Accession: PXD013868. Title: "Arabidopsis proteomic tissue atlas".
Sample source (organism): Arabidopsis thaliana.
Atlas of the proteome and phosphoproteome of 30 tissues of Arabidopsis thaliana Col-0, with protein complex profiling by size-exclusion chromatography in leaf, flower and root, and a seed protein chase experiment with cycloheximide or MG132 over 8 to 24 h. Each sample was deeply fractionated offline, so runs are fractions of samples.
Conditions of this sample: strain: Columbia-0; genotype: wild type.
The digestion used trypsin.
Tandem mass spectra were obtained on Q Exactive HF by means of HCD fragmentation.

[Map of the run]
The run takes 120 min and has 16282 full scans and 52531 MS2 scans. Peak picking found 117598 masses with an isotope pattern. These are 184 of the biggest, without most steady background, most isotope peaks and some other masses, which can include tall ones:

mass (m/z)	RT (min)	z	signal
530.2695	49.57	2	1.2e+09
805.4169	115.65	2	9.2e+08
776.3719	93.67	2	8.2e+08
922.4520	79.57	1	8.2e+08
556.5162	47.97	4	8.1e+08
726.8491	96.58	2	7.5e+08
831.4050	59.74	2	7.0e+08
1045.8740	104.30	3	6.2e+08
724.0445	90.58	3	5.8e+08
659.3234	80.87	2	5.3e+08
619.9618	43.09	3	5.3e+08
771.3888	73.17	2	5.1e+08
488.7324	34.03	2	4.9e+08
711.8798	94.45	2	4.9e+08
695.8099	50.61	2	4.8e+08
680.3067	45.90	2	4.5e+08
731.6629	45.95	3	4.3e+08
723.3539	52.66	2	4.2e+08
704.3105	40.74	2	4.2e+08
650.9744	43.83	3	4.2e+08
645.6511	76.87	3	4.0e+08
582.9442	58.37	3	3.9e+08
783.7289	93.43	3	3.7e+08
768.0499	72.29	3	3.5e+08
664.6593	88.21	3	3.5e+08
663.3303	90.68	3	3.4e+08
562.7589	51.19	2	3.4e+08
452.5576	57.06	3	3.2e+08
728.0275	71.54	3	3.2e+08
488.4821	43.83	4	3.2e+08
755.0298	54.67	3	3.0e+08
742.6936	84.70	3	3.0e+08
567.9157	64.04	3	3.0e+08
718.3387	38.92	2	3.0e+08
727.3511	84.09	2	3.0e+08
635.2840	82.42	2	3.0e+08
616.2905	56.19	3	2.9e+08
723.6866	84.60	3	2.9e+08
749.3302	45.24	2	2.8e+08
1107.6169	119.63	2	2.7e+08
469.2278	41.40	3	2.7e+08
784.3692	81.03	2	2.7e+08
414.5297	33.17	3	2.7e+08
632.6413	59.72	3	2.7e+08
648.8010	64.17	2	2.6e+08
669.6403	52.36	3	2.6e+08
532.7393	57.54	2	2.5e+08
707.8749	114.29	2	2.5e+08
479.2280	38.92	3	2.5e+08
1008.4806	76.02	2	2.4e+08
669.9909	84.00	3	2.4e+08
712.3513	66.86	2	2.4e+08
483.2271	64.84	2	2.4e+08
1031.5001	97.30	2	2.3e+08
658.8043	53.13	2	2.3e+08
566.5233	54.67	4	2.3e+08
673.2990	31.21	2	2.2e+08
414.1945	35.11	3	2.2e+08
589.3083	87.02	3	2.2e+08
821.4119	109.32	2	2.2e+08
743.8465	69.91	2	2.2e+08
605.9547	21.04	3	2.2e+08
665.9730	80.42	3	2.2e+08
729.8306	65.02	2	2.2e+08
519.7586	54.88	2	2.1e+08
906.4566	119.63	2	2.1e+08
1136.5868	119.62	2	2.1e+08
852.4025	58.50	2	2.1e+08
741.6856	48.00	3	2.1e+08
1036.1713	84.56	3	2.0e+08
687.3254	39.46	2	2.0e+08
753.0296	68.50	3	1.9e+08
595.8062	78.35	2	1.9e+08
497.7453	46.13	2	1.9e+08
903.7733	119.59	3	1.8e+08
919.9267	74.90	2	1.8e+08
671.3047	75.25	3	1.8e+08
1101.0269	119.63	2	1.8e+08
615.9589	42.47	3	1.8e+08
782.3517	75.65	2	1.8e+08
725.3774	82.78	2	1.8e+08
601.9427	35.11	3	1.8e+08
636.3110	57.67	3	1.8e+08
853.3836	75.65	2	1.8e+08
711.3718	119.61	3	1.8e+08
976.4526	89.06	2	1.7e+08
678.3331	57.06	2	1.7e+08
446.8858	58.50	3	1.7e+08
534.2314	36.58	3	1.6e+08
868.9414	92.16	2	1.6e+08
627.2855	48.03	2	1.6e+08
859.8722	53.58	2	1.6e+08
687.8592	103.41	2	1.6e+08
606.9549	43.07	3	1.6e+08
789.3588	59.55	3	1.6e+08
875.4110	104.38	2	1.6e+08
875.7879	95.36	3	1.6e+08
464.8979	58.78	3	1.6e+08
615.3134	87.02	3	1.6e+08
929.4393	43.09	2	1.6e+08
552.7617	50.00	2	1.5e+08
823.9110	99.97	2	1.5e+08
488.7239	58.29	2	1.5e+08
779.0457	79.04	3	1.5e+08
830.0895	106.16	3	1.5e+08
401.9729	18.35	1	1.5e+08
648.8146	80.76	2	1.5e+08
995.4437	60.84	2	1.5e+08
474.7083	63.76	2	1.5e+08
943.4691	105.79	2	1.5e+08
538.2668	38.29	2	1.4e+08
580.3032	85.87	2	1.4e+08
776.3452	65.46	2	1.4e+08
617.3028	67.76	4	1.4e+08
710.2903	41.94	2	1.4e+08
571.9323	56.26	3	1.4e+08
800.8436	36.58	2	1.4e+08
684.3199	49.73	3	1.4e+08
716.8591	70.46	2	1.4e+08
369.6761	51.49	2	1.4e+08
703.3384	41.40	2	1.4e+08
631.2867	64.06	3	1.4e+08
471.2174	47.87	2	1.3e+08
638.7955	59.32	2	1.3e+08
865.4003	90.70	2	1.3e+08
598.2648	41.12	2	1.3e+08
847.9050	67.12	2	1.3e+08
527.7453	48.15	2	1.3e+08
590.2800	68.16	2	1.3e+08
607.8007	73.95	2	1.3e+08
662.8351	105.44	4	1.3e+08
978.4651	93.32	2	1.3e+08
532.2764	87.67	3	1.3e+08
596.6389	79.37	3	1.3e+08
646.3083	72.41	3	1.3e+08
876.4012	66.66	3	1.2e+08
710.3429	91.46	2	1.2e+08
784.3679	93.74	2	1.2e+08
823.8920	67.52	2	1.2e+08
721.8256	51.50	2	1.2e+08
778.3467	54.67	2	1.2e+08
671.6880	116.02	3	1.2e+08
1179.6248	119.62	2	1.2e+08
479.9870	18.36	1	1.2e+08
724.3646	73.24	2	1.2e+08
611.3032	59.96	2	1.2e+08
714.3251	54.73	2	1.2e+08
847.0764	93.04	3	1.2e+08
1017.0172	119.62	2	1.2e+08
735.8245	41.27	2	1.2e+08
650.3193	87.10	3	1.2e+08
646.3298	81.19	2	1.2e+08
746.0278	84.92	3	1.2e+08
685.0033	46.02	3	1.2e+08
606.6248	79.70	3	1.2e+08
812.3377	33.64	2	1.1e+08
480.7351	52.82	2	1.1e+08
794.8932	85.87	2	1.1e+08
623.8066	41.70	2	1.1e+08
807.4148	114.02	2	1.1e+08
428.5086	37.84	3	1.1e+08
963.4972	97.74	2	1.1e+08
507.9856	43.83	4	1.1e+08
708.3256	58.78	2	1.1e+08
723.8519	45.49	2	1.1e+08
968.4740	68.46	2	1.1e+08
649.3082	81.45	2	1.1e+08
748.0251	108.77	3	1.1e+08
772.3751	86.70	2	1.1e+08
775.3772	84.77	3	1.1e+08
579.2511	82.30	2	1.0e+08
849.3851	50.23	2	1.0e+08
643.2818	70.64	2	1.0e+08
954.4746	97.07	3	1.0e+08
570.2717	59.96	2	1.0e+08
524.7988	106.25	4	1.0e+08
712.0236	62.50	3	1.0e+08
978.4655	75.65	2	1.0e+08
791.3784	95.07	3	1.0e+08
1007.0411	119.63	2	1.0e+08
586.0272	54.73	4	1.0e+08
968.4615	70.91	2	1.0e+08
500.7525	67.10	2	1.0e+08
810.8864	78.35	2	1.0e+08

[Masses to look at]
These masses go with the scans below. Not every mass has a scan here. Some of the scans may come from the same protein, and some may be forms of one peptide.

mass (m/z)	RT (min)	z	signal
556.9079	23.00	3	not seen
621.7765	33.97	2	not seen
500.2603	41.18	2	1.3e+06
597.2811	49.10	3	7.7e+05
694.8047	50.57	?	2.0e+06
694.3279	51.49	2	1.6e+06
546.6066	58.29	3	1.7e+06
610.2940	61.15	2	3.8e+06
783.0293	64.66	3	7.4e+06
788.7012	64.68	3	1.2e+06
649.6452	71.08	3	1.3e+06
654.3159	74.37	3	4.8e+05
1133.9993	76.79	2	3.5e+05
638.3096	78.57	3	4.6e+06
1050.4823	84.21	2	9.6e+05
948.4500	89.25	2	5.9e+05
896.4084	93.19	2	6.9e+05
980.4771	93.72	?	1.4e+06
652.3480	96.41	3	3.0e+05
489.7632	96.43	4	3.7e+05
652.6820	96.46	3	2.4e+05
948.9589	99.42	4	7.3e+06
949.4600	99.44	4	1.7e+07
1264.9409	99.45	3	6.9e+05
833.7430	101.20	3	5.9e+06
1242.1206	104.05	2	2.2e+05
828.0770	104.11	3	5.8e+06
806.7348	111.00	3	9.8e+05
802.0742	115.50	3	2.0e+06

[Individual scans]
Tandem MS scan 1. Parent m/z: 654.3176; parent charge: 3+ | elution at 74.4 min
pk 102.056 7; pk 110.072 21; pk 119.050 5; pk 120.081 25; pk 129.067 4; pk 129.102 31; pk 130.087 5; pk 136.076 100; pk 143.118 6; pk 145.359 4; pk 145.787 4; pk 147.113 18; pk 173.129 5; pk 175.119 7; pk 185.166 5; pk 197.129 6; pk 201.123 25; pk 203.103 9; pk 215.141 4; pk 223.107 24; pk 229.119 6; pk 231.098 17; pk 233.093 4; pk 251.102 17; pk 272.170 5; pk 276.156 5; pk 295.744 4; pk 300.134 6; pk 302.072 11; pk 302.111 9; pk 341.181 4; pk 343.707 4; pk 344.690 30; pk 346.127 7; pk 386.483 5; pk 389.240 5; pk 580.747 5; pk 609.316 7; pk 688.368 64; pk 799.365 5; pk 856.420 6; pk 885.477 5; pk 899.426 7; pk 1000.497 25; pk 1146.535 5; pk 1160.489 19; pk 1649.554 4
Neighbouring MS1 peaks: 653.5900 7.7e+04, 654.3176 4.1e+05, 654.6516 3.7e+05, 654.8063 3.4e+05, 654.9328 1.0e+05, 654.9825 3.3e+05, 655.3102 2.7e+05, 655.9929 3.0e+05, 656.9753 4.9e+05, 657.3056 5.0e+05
Candidate: YSINEHATEDIPAMIEK
P(correct): 99%
Source protein: a variant or close relative of Partial AB-hydrolase lipase domain-containing protein (At1g73920, A0A654ENQ6)
Peak annotations: 102.06 E immonium, 110.07 H immonium, 129.10 y1-H2O, 130.09 y1-NH3, 136.08 Y immonium, 147.11 y1, 173.13 int. SI-CO, 201.12 int. SI, 203.10 int. TE-CO, 223.11 a2, 229.12 int. DI, 231.10 int. TE, 233.09 b2-H2O, 251.10 b2, 276.16 y2, 344.69 y6^2, 346.13 int. TED, 389.24 y3, 580.75 b10^2, 609.32 y11^2, 688.37 y6, 1160.49 b10

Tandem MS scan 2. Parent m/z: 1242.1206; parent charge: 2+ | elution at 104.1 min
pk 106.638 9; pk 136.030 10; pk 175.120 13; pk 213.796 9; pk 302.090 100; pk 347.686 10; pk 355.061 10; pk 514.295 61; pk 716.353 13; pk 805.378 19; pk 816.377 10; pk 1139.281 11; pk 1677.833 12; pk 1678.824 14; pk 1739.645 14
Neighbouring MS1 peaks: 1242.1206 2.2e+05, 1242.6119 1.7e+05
Candidate: LMSETKDPFLNVIYDSDPLER with an M+1 precursor
P(correct): 60%
Source protein: At5g11330 (At5g11330, Q9LFM4), if the peptide is right
Peak annotations: 175.12 y1, 514.30 y4, 716.35 y6, 805.38 b7, 1677.83 y14, 1678.82 y14 iso1

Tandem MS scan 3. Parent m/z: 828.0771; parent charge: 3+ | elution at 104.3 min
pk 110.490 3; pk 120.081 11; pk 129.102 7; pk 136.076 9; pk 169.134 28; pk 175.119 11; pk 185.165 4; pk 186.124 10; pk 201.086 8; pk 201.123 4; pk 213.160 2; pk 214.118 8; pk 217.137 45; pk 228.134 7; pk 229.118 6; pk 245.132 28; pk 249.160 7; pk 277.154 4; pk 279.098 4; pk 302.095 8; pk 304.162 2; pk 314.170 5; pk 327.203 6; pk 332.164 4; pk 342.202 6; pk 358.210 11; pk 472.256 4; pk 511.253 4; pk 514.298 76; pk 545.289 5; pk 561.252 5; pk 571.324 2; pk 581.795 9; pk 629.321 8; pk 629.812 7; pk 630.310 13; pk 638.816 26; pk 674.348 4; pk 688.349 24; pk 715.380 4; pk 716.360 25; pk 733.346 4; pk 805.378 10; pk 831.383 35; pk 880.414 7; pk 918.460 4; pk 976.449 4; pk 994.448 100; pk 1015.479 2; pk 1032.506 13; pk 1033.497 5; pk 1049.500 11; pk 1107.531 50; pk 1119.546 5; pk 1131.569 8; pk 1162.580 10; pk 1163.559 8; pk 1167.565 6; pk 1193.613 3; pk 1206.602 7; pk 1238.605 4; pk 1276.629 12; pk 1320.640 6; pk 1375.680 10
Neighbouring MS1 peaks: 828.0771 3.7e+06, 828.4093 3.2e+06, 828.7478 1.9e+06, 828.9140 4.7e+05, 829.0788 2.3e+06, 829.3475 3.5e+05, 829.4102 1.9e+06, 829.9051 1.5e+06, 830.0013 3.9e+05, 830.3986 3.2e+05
Candidate: LMSETKDPFLNVIYDSDPLER
P(correct): 99%
Source protein: At5g11330 (At5g11330, Q9LFM4)
Peak annotations: 120.08 F immonium, 136.08 Y immonium, 175.12 y1, 185.17 int. VI-CO, 186.12 int. NV-CO, 213.16 int. VI, 214.12 int. NV, 217.14 a2, 228.13 int. LN, 245.13 b2, 249.16 int. IY-CO, 277.15 int. IY, 279.10 int. YD, 304.16 y2, 327.20 int. LNV, 332.16 b3, 358.21 int. PFL, 472.26 int. PFLN, 514.30 y4, 571.32 int. PFLNV, 581.80 b10^2, 629.32 y5, 629.81 b11-H2O^2, 638.82 b11^2, 688.35 b12^2, 716.36 y6, 805.38 b7, 831.38 y7, 994.45 y8, 1033.50 b18^2, 1049.50 b9, 1107.53 y9, 1119.55 y19^2, 1162.58 b10, 1206.60 y10, 1276.63 b11, 1320.64 y11, 1375.68 b12

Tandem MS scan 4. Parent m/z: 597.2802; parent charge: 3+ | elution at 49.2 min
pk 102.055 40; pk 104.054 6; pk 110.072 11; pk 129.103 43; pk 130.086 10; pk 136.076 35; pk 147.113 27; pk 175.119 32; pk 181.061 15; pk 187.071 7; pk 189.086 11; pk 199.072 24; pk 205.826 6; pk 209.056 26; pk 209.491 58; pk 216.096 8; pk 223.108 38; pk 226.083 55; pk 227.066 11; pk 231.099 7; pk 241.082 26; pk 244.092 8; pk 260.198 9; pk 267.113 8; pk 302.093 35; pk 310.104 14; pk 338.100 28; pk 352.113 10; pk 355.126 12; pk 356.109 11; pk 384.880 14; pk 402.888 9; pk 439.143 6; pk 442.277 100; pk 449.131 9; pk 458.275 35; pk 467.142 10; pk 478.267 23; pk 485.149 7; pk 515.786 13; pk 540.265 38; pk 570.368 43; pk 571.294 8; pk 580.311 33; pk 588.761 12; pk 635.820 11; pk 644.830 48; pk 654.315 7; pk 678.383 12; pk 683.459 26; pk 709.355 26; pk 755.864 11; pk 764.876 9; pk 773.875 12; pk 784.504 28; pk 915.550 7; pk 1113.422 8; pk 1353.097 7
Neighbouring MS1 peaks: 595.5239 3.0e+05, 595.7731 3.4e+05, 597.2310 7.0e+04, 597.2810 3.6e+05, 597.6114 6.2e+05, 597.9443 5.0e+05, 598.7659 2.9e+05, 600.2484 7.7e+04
Candidate: ENEEEEDMTIKPAVR
P(correct): 99%
Source protein: galactinol--sucrose galactosyltransferase (DIN10, F4K470)
Peak annotations: 102.06 a1, 104.05 M immonium, 175.12 y1, 216.10 a2, 226.08 b2-H2O, 227.07 b2-NH3, 244.09 b2, 355.13 b3-H2O, 356.11 b3-NH3, 442.28 y4, 458.28 y8^2, 485.15 b4-NH3, 515.79 y9^2, 570.37 y5, 580.31 y10^2, 635.82 y11-H2O^2, 644.83 y11^2, 683.46 y6, 709.36 y12^2, 764.88 y13-H2O^2, 773.88 y13^2, 784.50 y7, 915.55 y8

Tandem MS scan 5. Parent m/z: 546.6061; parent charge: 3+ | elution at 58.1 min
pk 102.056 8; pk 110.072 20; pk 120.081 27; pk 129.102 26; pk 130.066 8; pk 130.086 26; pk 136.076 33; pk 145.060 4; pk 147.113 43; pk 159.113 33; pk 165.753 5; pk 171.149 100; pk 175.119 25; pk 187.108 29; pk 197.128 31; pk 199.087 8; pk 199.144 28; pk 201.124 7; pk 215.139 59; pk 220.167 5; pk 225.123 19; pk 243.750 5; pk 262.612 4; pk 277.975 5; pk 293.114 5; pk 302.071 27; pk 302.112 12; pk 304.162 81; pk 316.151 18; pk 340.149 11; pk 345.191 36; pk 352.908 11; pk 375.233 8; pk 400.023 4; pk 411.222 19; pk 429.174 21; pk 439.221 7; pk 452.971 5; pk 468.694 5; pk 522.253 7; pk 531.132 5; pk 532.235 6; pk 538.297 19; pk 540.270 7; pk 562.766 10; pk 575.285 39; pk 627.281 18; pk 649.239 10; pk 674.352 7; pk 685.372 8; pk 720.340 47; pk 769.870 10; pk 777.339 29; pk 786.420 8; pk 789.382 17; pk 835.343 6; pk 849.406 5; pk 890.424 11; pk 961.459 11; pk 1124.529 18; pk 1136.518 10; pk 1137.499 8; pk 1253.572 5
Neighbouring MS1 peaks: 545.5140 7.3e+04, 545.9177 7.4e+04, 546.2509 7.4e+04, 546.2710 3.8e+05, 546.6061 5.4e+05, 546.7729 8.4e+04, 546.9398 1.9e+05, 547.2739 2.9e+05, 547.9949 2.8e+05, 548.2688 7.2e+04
Candidate: VVSVEYALKDDDER
P(correct): 99%
Source protein: Serine/arginine-rich splicing factor RS31 (RS31, P92964)
Peak annotations: 102.06 E immonium, 136.08 Y immonium, 171.15 a2, 175.12 y1, 199.14 b2, 304.16 y2, 316.15 int. SVE, 562.77 y9^2, 627.28 y10^2, 649.24 y5, 720.34 y12^2, 769.87 y13^2, 777.34 y6, 890.42 y7, 961.46 y8, 1124.53 y9, 1253.57 y10

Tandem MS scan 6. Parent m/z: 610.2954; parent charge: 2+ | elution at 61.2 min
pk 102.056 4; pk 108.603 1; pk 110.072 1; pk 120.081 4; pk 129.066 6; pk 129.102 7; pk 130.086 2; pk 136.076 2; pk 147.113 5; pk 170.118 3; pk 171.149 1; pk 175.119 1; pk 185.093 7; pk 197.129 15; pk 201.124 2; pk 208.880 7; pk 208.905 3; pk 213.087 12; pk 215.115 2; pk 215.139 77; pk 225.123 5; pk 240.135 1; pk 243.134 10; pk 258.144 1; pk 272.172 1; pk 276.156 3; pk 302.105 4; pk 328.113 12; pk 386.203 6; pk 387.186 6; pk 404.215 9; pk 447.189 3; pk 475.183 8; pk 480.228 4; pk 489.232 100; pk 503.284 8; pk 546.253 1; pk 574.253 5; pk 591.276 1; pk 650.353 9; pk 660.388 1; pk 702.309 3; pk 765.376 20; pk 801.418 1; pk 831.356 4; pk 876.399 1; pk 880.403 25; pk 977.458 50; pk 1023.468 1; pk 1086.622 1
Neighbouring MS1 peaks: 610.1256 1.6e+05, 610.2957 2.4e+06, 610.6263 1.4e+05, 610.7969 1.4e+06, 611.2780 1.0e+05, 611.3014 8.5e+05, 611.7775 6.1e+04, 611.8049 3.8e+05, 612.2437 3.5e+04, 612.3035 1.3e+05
Candidate: EIPDDFVQEK
P(correct): 99%
Source protein: Nuclear transport factor 2 (NTF2) family protein with RNA binding (RRM-RBD-RNP motifs) domain-containing protein (At3g25150, F4J8X6)
Peak annotations: 102.06 a1, 120.08 F immonium, 129.10 y1-H2O, 130.09 y1-NH3, 147.11 y1, 185.09 int. PD-CO, 213.09 int. PD, 215.14 a2, 225.12 b2-H2O, 243.13 b2, 258.14 y2-H2O, 276.16 y2, 328.11 int. PDD, 386.20 y3-H2O, 387.19 y3-NH3, 404.22 y3, 475.18 int. PDDF, 480.23 y8-H2O^2, 489.23 y8^2, 503.28 y4, 574.25 int. PDDFV, 650.35 y5, 702.31 int. PDDFVQ, 765.38 y6, 880.40 y7, 977.46 y8

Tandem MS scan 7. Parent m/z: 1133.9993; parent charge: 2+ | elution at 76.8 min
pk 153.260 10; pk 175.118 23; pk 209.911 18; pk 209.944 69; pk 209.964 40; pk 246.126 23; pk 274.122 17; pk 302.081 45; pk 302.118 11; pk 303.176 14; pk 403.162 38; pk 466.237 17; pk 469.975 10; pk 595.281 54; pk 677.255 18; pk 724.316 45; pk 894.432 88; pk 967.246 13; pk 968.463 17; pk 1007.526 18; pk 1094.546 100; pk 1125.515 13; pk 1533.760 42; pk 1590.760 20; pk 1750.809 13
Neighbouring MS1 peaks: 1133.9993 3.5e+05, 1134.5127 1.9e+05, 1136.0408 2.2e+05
Candidate: C[Carbamidomethyl]LENC[Carbamidomethyl]GPENVSLGLEEYQR
P(correct): 90%
Source protein: At5g11330 (At5g11330, Q9LFM4)
Peak annotations: 175.12 y1, 246.13 a2, 274.12 b2, 303.18 y2, 403.16 b3, 466.24 y3, 595.28 y4, 724.32 y5, 894.43 y7, 1007.53 y8, 1094.55 y9, 1125.52 p-NH3^2, 1533.76 y13, 1590.76 y14, 1750.81 y15

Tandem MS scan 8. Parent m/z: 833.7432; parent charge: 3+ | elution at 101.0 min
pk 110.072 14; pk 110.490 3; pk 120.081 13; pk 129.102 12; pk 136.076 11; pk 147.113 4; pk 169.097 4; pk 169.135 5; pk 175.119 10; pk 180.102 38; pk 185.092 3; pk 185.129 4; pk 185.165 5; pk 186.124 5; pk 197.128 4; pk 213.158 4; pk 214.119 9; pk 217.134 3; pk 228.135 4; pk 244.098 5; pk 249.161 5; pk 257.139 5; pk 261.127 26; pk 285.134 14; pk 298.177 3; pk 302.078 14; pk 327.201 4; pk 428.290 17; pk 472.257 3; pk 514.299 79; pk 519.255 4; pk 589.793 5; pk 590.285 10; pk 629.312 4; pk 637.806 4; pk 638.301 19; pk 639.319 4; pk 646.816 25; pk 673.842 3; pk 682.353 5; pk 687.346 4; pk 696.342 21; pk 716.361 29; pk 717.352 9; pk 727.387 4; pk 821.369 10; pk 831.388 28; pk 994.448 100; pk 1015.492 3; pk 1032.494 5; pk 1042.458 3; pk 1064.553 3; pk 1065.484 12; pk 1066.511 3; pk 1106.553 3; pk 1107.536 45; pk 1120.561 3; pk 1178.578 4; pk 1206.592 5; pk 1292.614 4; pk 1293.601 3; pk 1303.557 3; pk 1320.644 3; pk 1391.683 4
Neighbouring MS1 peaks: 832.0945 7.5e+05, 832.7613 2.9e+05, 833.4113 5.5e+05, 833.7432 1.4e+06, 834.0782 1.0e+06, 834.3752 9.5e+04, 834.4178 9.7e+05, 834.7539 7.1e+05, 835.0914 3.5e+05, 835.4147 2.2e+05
Candidate: LM[Oxidation]SETKDPFLNVIYDSDPLER with an M+1 precursor
P(correct): 99%
Source protein: At5g11330 (At5g11330, Q9LFM4)
Peak annotations: 120.08 F immonium, 136.08 Y immonium, 175.12 y1, 185.17 int. VI-CO, 186.12 int. NV-CO, 197.13 b2-CH4SO, 213.16 int. VI, 214.12 int. NV, 228.14 int. LN, 261.13 b2, 327.20 int. LNV, 472.26 int. PFLN, 514.30 y4, 589.79 b10^2, 637.81 b11-H2O^2, 638.30 b11-NH3^2, 646.82 b11^2, 687.35 b12-H2O^2, 696.34 b12^2, 716.36 y6, 821.37 b7, 831.39 y7, 994.45 y8, 1032.49 b18-H2O^2, 1065.48 b9, 1107.54 y9, 1178.58 b10, 1206.59 y10, 1292.61 b11, 1320.64 y11, 1391.68 b12

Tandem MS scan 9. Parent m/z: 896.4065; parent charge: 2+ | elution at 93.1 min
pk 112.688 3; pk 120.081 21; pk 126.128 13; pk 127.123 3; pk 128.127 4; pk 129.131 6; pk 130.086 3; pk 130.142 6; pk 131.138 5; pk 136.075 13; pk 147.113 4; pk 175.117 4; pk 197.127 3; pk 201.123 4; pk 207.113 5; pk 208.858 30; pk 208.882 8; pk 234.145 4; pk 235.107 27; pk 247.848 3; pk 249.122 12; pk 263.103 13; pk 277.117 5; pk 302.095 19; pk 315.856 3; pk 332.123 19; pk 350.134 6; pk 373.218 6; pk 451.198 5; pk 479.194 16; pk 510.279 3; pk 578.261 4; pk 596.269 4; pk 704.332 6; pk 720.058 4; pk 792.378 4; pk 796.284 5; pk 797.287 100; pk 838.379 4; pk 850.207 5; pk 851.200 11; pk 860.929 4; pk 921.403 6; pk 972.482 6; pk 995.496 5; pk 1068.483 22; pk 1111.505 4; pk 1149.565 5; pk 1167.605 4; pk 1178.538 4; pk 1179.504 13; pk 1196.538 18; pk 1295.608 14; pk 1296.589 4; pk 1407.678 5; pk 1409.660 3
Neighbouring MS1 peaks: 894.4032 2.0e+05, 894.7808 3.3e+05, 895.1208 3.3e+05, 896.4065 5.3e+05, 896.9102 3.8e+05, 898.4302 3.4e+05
Candidate: N[Deamidated]FSFVQFETQEDATK
P(correct): 98%
Source protein: Serine/arginine-rich splicing factor RS31 (RS31, P92964)
Peak annotations: 120.08 F immonium, 130.09 y1-NH3, 147.11 y1, 235.11 a2, 263.10 b2, 332.12 b3-H2O, 350.13 b3, 479.19 b4-H2O, 578.26 b5-H2O, 596.27 b5, 792.38 y7, 1068.48 y9, 1178.54 y10-H2O, 1179.50 y10-NH3, 1196.54 y10, 1295.61 y11

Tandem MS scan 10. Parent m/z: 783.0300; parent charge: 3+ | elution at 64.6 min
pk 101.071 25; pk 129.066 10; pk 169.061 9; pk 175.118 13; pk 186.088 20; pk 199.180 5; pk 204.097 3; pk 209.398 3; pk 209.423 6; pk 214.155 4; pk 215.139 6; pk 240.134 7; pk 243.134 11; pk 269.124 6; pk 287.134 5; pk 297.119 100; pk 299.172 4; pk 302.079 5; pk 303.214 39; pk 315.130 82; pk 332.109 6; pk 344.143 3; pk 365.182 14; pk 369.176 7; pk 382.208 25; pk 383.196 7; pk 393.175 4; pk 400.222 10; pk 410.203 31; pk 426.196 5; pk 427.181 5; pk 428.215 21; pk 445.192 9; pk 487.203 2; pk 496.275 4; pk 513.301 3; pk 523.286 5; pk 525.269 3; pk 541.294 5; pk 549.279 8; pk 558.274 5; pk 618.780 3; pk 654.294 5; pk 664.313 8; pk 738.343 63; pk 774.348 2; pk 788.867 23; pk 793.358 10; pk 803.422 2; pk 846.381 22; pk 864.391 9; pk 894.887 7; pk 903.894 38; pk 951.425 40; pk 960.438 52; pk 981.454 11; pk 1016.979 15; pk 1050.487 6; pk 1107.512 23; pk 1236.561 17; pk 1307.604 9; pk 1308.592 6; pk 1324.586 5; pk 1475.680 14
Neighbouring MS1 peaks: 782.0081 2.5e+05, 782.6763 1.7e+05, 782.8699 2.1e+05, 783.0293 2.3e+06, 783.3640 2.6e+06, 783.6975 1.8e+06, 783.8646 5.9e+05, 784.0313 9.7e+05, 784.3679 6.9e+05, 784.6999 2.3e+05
Candidate: EGQILDDTPAAEGVSAEDMDKR
P(correct): 99%
Source protein: hypothetical protein (AT9943_LOCUS7311, A0A7G2E7Z7)
Peak annotations: 101.07 Q immonium, 169.06 b2-H2O, 175.12 y1, 186.09 int. GQ, 240.13 int. PAA, 287.13 a3, 297.12 b3-H2O, 299.17 int. GQI, 303.21 y2, 315.13 b3, 332.11 int. DDT, 344.14 int. LDD, 369.18 int. PAAE, 400.22 a4, 410.20 b4-H2O, 426.20 int. PAAEG, 428.22 b4, 445.19 int. LDDT, 513.30 a5, 523.29 b5-H2O, 525.27 int. PAAEGV, 541.29 b5, 549.28 y4, 618.78 y11^2, 654.29 y12^2, 664.31 y5, 738.34 y14^2, 788.87 y15^2, 793.36 y6, 846.38 y16^2, 864.39 y7, 894.89 y17-H2O^2, 903.89 y17^2, 951.43 y8, 960.44 y18^2, 1016.98 y19^2, 1050.49 y9, 1107.51 y10, 1236.56 y11, 1307.60 y12, 1475.68 y14
Another precursor seems to contribute: IEEDVTSEVEMASK/2 at m/z 783.86, with 243.13 b2, 487.20 b4, 774.35 b7, 981.45 y9, 1324.59 y12

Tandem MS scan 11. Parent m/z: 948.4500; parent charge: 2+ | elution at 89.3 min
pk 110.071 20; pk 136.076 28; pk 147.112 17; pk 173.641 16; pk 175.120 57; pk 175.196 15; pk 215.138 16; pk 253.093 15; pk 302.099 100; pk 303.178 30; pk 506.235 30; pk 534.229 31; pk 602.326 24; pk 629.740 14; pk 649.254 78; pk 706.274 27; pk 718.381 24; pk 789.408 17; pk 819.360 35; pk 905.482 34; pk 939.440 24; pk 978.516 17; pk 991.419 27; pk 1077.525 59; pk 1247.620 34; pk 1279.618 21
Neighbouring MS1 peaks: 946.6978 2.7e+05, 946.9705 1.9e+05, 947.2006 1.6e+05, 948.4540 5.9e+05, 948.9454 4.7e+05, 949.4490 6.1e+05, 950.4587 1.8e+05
Candidate: [Gln->pyro-Glu]-QGLDHDGIGDGVFGLEQR
P(correct): 90%
Source protein: At5g11330 (At5g11330, Q9LFM4)
Peak annotations: 110.07 H immonium, 175.12 y1, 253.09 int. DH, 303.18 y2, 506.24 a5, 534.23 b5, 602.33 y5, 649.25 b6, 706.27 b7, 819.36 b8, 905.48 y8, 939.44 p-H2O^2, 991.42 b10, 1077.53 y10, 1247.62 y12

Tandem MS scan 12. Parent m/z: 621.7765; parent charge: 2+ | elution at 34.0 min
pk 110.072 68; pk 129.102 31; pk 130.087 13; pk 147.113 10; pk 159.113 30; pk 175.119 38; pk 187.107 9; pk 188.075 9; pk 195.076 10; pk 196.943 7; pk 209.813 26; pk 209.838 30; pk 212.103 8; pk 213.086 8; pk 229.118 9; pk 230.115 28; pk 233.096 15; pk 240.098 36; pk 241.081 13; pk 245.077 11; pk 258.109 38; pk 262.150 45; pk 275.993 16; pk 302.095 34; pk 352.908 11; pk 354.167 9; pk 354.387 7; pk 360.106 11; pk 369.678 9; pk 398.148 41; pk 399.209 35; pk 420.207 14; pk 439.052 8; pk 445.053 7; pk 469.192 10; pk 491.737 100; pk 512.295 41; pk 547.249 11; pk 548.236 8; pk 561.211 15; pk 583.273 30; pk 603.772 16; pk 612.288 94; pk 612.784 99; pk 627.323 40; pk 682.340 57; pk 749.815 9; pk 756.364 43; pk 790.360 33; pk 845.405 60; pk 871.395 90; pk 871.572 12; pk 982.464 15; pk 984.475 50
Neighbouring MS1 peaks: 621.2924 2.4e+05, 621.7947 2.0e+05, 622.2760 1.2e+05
Candidate: MEHYVYSGEK
P(correct): 99%
Source protein: GAG1At protein (AN1_LOCUS1733, A0A654EFE4)
Peak annotations: 110.07 H immonium, 129.10 y1-H2O, 130.09 y1-NH3, 147.11 y1, 233.10 a2, 398.15 b3, 420.21 y4, 491.74 y8^2, 547.25 y9-H2O^2, 561.21 b4, 583.27 y5, 682.34 y6, 845.41 y7, 982.46 y8
Another precursor seems to contribute: QEIDEDLHSR/2 at m/z 621.29, with 175.12 y1, 258.11 b2, 262.15 y2, 399.21 y3, 512.30 y4, 627.32 y5, 756.36 y6, 871.40 y7, 984.48 y8

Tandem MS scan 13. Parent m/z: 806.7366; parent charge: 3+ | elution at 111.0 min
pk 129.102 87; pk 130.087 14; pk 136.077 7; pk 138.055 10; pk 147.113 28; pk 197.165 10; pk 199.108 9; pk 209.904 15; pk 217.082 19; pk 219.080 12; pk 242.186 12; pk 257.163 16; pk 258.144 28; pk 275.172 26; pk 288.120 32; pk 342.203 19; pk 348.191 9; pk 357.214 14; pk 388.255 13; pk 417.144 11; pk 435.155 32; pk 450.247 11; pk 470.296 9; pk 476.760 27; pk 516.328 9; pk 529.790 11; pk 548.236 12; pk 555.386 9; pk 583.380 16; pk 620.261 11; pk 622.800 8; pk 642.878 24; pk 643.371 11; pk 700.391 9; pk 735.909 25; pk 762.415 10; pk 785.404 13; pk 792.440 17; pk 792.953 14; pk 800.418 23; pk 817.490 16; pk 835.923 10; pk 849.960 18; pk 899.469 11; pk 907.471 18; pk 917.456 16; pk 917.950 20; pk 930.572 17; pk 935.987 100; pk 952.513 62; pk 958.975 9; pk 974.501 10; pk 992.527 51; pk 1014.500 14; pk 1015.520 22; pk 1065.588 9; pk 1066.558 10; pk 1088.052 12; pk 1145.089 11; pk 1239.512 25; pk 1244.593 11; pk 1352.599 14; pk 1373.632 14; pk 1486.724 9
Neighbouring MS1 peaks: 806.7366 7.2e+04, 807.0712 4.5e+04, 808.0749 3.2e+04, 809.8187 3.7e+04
Candidate: TDAM[Oxidation]LGDDIADLLPELRPYQR
P(correct): 99%
Source protein: RING-finger, DEAD-like helicase, PHD and SNF2 domain-containing protein (At2g40770, F4II36)
Peak annotations: 136.08 Y immonium, 217.08 b2, 288.12 b3, 342.20 int. DLL, 417.14 b4-H2O, 435.16 b4, 529.79 y8^2, 548.24 b5, 642.88 y10^2, 700.39 y11^2, 735.91 y12^2, 785.40 p-CH4SO^3, 792.44 y13^2, 849.96 y14^2, 907.47 y15^2, 935.99 y16^2, 992.53 y17^2

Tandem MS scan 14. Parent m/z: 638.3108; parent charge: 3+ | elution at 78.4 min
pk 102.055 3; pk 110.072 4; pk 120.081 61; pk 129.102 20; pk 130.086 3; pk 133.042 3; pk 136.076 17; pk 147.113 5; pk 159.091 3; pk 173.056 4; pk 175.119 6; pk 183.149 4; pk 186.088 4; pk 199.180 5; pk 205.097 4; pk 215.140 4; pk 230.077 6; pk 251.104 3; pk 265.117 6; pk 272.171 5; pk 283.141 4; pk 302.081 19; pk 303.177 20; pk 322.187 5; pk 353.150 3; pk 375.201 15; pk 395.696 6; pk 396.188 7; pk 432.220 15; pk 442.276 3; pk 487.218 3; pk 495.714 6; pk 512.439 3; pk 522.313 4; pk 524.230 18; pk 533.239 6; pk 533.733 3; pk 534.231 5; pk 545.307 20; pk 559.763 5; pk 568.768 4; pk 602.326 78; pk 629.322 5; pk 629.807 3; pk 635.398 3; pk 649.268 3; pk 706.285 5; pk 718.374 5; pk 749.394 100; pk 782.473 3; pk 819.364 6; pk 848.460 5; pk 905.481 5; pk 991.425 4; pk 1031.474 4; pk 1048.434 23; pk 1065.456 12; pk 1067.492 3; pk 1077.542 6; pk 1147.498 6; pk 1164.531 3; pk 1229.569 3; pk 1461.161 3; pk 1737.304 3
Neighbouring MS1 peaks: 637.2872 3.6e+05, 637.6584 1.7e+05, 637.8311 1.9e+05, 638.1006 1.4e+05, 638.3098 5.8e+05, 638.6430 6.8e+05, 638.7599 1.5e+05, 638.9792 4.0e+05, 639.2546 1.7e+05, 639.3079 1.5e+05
Relative to scan 11, this peptide measures about 17.03 Da heavier. Shared peaks include that scan's y1, y2, y5, y8 and y10.
Candidate: QGLDHDGIGDGVFGLEQR
P(correct): 99%
Source protein: At5g11330 (At5g11330, Q9LFM4)
Peak annotations: 102.06 E immonium, 110.07 H immonium, 120.08 F immonium, 173.06 int. DG, 175.12 y1, 186.09 b2, 205.10 int. FG, 230.08 int. GDG, 303.18 y2, 353.15 b7-H2O^2, 375.20 y6^2, 396.19 b4-H2O, 432.22 y3, 495.71 b10-H2O^2, 524.23 b11-H2O^2, 533.24 b11^2, 534.23 b5-NH3, 545.31 y4, 602.33 y5, 649.27 b6-NH3, 706.29 b7-NH3, 749.39 y6, 819.36 b8-NH3, 848.46 y7, 905.48 y8, 991.43 b10-NH3, 1048.43 b11-NH3, 1065.46 b11, 1077.54 y10, 1147.50 b12-NH3, 1164.53 b12

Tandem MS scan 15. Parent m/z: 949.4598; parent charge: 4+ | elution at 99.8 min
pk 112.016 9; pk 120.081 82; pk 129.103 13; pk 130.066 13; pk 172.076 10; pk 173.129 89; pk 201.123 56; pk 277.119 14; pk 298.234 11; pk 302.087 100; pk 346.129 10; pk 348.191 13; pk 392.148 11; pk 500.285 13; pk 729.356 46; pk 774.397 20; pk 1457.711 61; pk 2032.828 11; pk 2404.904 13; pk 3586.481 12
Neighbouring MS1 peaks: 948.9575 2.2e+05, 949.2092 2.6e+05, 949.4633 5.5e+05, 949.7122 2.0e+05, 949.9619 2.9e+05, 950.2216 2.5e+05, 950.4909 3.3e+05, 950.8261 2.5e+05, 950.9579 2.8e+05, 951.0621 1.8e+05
Candidate: SLFEDETSGGTTTHQGSFLNLLPTQIEDPEKEGSK with an M+2 precursor
P(correct): 55%
Source protein: non-specific serine/threonine protein kinase (AXX17_At4g16530, A0A384L6K2), if the peptide is right
Peak annotations: 120.08 F immonium, 129.10 y1-H2O, 173.13 a2, 201.12 b2, 277.12 int. FE, 348.19 b3, 729.36 y13^2, 774.40 y7, 1457.71 y13

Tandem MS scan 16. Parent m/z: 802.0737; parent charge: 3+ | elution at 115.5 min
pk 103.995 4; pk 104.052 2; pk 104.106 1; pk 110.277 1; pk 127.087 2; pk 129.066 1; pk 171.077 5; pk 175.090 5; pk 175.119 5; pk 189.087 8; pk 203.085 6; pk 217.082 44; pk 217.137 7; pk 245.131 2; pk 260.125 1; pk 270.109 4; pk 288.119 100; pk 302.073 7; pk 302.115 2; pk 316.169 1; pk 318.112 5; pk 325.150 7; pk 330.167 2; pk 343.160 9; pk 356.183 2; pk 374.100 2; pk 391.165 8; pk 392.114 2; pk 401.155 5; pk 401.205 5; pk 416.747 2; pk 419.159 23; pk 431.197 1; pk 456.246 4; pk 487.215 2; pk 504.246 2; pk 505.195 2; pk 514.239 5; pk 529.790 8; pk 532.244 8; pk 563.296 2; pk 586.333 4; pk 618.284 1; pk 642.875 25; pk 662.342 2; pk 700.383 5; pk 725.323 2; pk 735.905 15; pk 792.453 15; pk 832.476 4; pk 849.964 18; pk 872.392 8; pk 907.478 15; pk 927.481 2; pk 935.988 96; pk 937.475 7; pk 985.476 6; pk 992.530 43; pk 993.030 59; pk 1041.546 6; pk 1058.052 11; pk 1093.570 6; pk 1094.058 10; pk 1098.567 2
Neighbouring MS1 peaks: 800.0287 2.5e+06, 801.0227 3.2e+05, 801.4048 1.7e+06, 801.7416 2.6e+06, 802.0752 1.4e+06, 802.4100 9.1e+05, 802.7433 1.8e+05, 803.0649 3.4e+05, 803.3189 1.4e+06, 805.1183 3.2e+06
Candidate: TDAMLGDDIADLLPELRPYQR with an M+2 precursor
P(correct): 99%
Source protein: RING-finger, DEAD-like helicase, PHD and SNF2 domain-containing protein (At2g40770, F4II36)
Peak annotations: 104.05 M immonium, 175.09 int. AM-CO, 175.12 y1, 189.09 a2, 203.09 int. AM, 217.08 b2, 217.14 int. ML-CO, 245.13 int. ML, 260.13 a3, 270.11 b3-H2O, 288.12 b3, 316.17 int. AML, 318.11 int. DAM, 391.17 a4, 416.75 y6^2, 419.16 b4, 431.20 int. DAML, 504.25 a5, 514.24 b5-H2O, 529.79 y8^2, 532.24 b5, 563.30 y4, 586.33 y9^2, 642.88 y10^2, 700.38 y11^2, 735.91 y12^2, 792.45 y13^2, 832.48 y6, 849.96 y14^2, 907.48 y15^2, 927.48 y16-NH3^2, 935.99 y16^2, 992.53 y17^2, 993.03 y17^2 iso1, 1041.55 y8-NH3, 1058.05 y18^2, 1093.57 y19^2

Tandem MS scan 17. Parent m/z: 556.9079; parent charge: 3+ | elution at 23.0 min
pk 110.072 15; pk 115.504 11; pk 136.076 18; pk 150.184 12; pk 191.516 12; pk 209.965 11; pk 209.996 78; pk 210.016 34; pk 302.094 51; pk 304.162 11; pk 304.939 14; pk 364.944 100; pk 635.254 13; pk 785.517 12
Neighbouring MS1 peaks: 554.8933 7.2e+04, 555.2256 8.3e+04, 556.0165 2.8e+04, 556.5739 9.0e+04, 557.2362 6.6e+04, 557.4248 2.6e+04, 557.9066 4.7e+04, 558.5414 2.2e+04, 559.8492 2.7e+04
Candidate: GVKYSDPGDNESDER with an M+1 precursor
P(correct): 50%
Other possibilities: GVKYSDPGDN[Deamidated]ESDER (prob. 10%)
Source protein: Root phototropism protein 2 (RPT2, Q682S0), if the peptide is right
Peak annotations, taking the likeliest candidate: 136.08 Y immonium, 304.16 y2, 635.25 y5

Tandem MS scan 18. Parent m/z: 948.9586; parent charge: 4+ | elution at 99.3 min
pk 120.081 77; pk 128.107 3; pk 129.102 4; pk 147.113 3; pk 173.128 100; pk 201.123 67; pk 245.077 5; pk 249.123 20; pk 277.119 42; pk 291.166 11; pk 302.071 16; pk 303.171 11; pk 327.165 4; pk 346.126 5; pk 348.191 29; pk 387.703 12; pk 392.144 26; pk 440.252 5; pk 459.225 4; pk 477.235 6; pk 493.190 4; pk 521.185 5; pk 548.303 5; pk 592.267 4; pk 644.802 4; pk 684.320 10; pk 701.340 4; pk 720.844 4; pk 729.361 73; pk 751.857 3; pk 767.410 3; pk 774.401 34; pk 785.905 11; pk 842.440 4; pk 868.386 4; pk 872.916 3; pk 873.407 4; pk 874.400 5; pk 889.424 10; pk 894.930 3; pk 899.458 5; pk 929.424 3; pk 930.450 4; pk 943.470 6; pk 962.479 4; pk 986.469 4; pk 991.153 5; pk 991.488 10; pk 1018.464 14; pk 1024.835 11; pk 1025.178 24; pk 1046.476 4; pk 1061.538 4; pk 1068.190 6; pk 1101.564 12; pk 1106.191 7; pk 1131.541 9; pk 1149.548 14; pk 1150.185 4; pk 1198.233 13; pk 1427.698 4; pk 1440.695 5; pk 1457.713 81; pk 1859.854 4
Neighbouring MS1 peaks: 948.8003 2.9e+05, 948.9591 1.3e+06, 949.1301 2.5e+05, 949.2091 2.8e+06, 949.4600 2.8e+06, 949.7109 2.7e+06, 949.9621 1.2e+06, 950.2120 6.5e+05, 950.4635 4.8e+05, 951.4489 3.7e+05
Candidate: SLFEDETSGGTTTHQGSFLNLLPTQIEDPEKEGSK
P(correct): 99%
Source protein: non-specific serine/threonine protein kinase (AXX17_At4g16530, A0A384L6K2)
Peak annotations: 120.08 F immonium, 129.10 y1-H2O, 147.11 y1, 173.13 a2, 201.12 b2, 245.08 int. ED, 249.12 int. FE-CO, 277.12 int. FE, 291.17 y3, 327.17 int. PTQ, 346.13 int. DET, 348.19 b3, 387.70 y7^2, 392.14 int. FED, 440.25 int. LPTQ, 459.23 b4-H2O, 477.24 b4, 521.19 int. FEDE, 548.30 y5, 592.27 b5, 684.32 int. PTQIED, 720.84 y13-NH3^2, 729.36 y13^2, 774.40 y7, 785.91 y14^2, 842.44 y15^2, 868.39 b17^2, 889.42 y8, 899.46 y16^2, 991.15 y28^3, 991.49 y28^3 iso1, 1018.46 y9, 1024.84 y29^3, 1025.18 y29^3 iso1, 1046.48 b20-H2O^2, 1101.56 y20^2, 1106.19 y31^3, 1131.54 y10, 1198.23 y33^3, 1440.70 y13-NH3, 1457.71 y13

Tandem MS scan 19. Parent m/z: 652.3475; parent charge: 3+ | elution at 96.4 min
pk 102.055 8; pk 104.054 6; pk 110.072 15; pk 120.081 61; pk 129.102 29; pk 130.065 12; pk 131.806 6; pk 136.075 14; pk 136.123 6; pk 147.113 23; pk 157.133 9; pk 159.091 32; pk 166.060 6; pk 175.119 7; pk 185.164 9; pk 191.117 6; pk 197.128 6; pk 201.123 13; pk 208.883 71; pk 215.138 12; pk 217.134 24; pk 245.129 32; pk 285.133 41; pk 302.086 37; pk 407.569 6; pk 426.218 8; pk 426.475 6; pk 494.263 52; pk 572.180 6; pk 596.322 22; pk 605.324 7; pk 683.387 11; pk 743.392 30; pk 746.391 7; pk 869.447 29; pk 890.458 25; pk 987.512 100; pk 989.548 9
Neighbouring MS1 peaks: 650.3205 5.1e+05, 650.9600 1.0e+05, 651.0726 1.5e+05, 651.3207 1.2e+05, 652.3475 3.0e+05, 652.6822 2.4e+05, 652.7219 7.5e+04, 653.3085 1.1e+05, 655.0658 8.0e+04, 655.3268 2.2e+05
Candidate: FHTLALEGVPFFGLHNR
P(correct): 99%
Source protein: AFG1-like ATPase family protein (At4g28070, A0A654FTH3)
Peak annotations: 102.06 E immonium, 110.07 H immonium, 120.08 F immonium, 175.12 y1, 197.13 int. VP, 215.14 int. TL, 217.13 int. PF-CO, 245.13 int. PF, 285.13 b2, 426.22 y3, 494.26 y8^2, 596.32 y5, 683.39 b6, 743.39 y6, 869.45 b8, 890.46 y7, 987.51 y8

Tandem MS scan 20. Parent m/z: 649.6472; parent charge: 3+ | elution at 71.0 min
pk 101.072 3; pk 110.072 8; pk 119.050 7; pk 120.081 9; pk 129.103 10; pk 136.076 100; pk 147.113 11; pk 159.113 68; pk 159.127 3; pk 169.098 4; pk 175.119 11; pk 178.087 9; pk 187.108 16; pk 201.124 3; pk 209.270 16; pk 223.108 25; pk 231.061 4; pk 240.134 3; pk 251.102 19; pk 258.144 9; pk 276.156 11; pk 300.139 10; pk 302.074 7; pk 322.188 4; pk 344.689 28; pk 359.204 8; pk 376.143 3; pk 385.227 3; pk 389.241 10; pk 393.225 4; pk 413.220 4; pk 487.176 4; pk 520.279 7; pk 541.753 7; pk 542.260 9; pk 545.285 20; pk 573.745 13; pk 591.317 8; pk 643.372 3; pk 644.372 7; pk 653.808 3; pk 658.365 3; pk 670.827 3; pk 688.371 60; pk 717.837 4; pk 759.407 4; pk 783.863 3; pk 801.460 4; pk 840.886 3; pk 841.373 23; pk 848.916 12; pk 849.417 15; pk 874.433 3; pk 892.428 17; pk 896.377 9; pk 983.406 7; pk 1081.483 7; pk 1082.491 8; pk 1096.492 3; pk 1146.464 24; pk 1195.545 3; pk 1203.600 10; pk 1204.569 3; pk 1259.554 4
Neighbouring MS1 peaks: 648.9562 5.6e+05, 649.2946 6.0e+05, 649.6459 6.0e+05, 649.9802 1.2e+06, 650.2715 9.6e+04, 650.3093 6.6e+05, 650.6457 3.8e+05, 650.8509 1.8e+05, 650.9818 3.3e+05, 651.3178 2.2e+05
Candidate: YSINEHGTEDIPAMIEK
P(correct): 90%
Source protein: Partial AB-hydrolase lipase domain-containing protein (At1g73920, A0A654ENQ6)
Peak annotations: 110.07 H immonium, 129.10 y1-H2O, 136.08 Y immonium, 147.11 y1, 169.10 int. PA, 201.12 int. SI, 223.11 a2, 251.10 b2, 258.14 y2-H2O, 276.16 y2, 300.14 int. PAM, 344.69 y6^2, 389.24 y3, 413.22 int. IPAM, 520.28 y4, 573.75 b10^2, 591.32 y5, 670.83 y12^2, 688.37 y6, 783.86 y14-NH3^2, 801.46 y7, 848.92 y15^2, 849.42 y15^2 iso1, 892.43 y16^2, 1146.46 b10, 1203.60 y11, 1259.55 b11

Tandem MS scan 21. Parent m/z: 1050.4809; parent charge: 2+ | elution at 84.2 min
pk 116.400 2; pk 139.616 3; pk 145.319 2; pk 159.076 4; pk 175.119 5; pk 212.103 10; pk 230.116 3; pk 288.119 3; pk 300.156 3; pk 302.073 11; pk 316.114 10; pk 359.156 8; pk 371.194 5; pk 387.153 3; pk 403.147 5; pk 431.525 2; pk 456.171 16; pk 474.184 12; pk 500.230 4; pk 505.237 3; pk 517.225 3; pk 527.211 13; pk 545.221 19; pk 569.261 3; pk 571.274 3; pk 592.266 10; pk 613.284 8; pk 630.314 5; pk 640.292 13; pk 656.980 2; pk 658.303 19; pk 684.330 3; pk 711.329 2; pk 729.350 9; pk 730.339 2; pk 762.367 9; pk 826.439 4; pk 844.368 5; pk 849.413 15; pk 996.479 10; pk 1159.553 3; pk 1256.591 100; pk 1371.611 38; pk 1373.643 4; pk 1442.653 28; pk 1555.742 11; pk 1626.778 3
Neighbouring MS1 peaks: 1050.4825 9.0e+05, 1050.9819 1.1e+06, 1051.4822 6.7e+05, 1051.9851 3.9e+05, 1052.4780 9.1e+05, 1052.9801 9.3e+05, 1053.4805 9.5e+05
Candidate: ASAEDALADPYFSGLSNSER
P(correct): 99%
Source protein: Mitogen-activated protein kinase 8 (MPK8, Q9LM33)
Peak annotations: 159.08 b2, 175.12 y1, 212.10 b3-H2O, 230.12 b3, 288.12 int. SAE, 300.16 int. DAL, 316.11 int. AED, 359.16 b4, 371.19 int. DALA, 387.15 int. AEDA, 403.15 int. SAED, 456.17 b5-H2O, 474.18 b5, 505.24 y4, 517.23 a6, 527.21 b6-H2O, 545.22 b6, 571.27 y10-H2O^2, 592.27 y5, 630.31 a7, 640.29 b7-H2O, 658.30 b7, 711.33 b8-H2O, 729.35 b8, 762.37 y7, 844.37 b9, 849.41 y8, 996.48 y9, 1159.55 y10, 1256.59 y11, 1371.61 y12, 1442.65 y13, 1555.74 y14, 1626.78 y15

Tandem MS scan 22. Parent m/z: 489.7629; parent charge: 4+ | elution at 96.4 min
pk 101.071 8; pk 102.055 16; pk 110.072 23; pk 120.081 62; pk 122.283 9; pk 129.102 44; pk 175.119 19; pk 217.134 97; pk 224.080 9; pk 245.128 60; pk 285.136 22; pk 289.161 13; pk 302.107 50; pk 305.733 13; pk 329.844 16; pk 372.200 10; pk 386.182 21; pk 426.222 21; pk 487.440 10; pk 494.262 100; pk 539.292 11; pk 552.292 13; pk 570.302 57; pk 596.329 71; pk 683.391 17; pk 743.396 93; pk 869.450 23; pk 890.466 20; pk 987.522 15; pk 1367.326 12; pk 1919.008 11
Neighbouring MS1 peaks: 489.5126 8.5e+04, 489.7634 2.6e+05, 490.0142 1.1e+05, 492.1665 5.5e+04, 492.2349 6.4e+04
Candidate: FHTLALEGVPFFGLHNR with an M+1 precursor
P(correct): 99%
Source protein: AFG1-like ATPase family protein (At4g28070, A0A654FTH3)
Peak annotations: 102.06 E immonium, 110.07 H immonium, 120.08 F immonium, 175.12 y1, 217.13 int. PF-CO, 245.13 int. PF, 285.14 b2, 289.16 y2, 329.84 y8^3, 372.20 y6^2, 386.18 b3, 426.22 y3, 494.26 y8^2, 552.29 b5-H2O, 570.30 b5, 596.33 y5, 683.39 b6, 743.40 y6, 869.45 b8, 890.47 y7, 987.52 y8

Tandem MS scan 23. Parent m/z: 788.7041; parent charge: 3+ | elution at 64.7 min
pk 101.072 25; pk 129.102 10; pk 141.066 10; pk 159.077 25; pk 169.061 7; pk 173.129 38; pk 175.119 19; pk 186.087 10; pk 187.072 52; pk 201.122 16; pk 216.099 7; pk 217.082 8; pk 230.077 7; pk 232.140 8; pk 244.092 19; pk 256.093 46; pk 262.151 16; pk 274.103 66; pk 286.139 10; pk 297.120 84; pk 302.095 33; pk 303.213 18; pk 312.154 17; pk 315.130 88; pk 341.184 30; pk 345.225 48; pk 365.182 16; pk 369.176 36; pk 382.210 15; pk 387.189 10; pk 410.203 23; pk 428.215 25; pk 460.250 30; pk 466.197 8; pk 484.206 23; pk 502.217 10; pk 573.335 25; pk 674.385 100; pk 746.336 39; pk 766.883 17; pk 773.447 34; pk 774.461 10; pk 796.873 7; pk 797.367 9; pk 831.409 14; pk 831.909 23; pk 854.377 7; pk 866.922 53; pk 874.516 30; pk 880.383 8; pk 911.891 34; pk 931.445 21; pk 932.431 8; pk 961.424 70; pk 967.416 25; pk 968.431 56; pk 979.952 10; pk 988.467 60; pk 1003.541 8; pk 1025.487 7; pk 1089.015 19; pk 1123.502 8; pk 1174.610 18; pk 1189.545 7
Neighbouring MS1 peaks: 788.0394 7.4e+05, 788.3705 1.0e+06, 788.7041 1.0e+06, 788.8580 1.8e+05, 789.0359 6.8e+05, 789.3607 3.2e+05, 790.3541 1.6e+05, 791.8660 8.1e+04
Candidate: EGQILDDTPAAEGVSAEDM[Oxidation]DKR with an M+1 precursor
P(correct): 90%
Source protein: hypothetical protein (AT9943_LOCUS7311, A0A7G2E7Z7)
Peak annotations: 101.07 Q immonium, 159.08 a2, 169.06 b2-H2O, 175.12 y1, 187.07 b2, 286.14 int. EGV, 297.12 b3-H2O, 303.21 y2, 315.13 b3, 341.18 int. TPAA, 369.18 int. PAAE, 387.19 int. VSAE, 410.20 b4-H2O, 428.22 b4, 484.21 y8^2, 746.34 y14^2, 796.87 y15^2, 854.38 y16^2, 880.38 y7, 911.89 y17^2, 967.42 y8, 968.43 y18^2, 1089.02 y20^2, 1123.50 y10

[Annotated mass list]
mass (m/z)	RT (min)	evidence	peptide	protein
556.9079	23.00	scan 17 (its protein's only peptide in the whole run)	GVKYSDPGDNESDER with an M+1 precursor (only a guess)	RPT2, if the peptide is right (rests on one peptide)
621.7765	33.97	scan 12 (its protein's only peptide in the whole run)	MEHYVYSGEK	GAG1At protein (A0A654EFE4) (rests on one peptide)
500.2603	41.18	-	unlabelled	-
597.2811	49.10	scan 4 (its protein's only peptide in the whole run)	ENEEEEDMTIKPAVR	DIN10 (rests on one peptide)
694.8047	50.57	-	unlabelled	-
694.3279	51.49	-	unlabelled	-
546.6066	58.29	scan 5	VVSVEYALKDDDER	RS31
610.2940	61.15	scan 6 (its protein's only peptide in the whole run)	EIPDDFVQEK	Nuclear transport factor 2 (NTF2) family protein with RNA binding (RRM-RBD-RNP motifs) domain-containing protein (F4J8X6) (rests on one peptide)
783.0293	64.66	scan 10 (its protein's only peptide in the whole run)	EGQILDDTPAAEGVSAEDMDKR	hypothetical protein (A0A7G2E7Z7) (rests on one peptide)
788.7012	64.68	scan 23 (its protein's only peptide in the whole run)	EGQILDDTPAAEGVSAEDM[Oxidation]DKR with an M+1 precursor	hypothetical protein (A0A7G2E7Z7) (rests on one peptide)
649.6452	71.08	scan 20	YSINEHGTEDIPAMIEK	Partial AB-hydrolase lipase domain-containing protein (A0A654ENQ6)
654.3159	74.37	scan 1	YSINEHATEDIPAMIEK	a variant or close relative of Partial AB-hydrolase lipase domain-containing protein (A0A654ENQ6)
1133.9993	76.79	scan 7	C[Carbamidomethyl]LENC[Carbamidomethyl]GPENVSLGLEEYQR	At5g11330 (Q9LFM4)
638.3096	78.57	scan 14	QGLDHDGIGDGVFGLEQR	At5g11330 (Q9LFM4)
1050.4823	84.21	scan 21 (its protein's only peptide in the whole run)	ASAEDALADPYFSGLSNSER	MPK8 (rests on one peptide)
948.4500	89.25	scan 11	[Gln->pyro-Glu]-QGLDHDGIGDGVFGLEQR	At5g11330 (Q9LFM4)
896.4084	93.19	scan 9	N[Deamidated]FSFVQFETQEDATK	RS31
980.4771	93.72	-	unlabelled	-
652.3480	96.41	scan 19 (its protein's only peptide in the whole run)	FHTLALEGVPFFGLHNR	AFG1-like ATPase family protein (A0A654FTH3) (rests on one peptide)
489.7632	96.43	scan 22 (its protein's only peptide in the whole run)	FHTLALEGVPFFGLHNR with an M+1 precursor	AFG1-like ATPase family protein (A0A654FTH3) (rests on one peptide)
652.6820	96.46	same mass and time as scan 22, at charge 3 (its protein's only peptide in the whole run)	FHTLALEGVPFFGLHNR with an M+1 precursor	AFG1-like ATPase family protein (A0A654FTH3) (rests on one peptide)
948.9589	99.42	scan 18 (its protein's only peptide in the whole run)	SLFEDETSGGTTTHQGSFLNLLPTQIEDPEKEGSK	non-specific serine/threonine protein kinase (A0A384L6K2) (rests on one peptide)
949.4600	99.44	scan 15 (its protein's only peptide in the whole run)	SLFEDETSGGTTTHQGSFLNLLPTQIEDPEKEGSK with an M+2 precursor (uncertain)	non-specific serine/threonine protein kinase (A0A384L6K2), if the peptide is right (rests on one peptide)
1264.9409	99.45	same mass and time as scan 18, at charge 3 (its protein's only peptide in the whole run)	SLFEDETSGGTTTHQGSFLNLLPTQIEDPEKEGSK	non-specific serine/threonine protein kinase (A0A384L6K2) (rests on one peptide)
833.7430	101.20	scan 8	LM[Oxidation]SETKDPFLNVIYDSDPLER with an M+1 precursor	At5g11330 (Q9LFM4)
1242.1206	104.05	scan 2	LMSETKDPFLNVIYDSDPLER with an M+1 precursor (uncertain)	At5g11330 (Q9LFM4), if the peptide is right
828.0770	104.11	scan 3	LMSETKDPFLNVIYDSDPLER	At5g11330 (Q9LFM4)
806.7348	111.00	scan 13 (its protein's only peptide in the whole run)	TDAM[Oxidation]LGDDIADLLPELRPYQR	RING-finger, DEAD-like helicase, PHD and SNF2 domain-containing protein (F4II36) (rests on one peptide)
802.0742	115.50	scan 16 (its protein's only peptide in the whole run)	TDAMLGDDIADLLPELRPYQR with an M+2 precursor	RING-finger, DEAD-like helicase, PHD and SNF2 domain-containing protein (F4II36) (rests on one peptide)

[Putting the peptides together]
- Scans 1 and 20: 2 peptides of Partial AB-hydrolase lipase domain-containing protein (At1g73920, A0A654ENQ6) or of its close relatives.
- Scans 3, 7, 8, 11 and 14: 3 peptides of At5g11330 (At5g11330, Q9LFM4). These scans cover residues 284-304, 341-359 and 380-397 of its 408 residues. Scan 2 may belong here too.
- Scans 5 and 9: 2 peptides of Serine/arginine-rich splicing factor RS31 (RS31, P92964). These scans cover residues 128-142 and 156-169 of its 264 residues.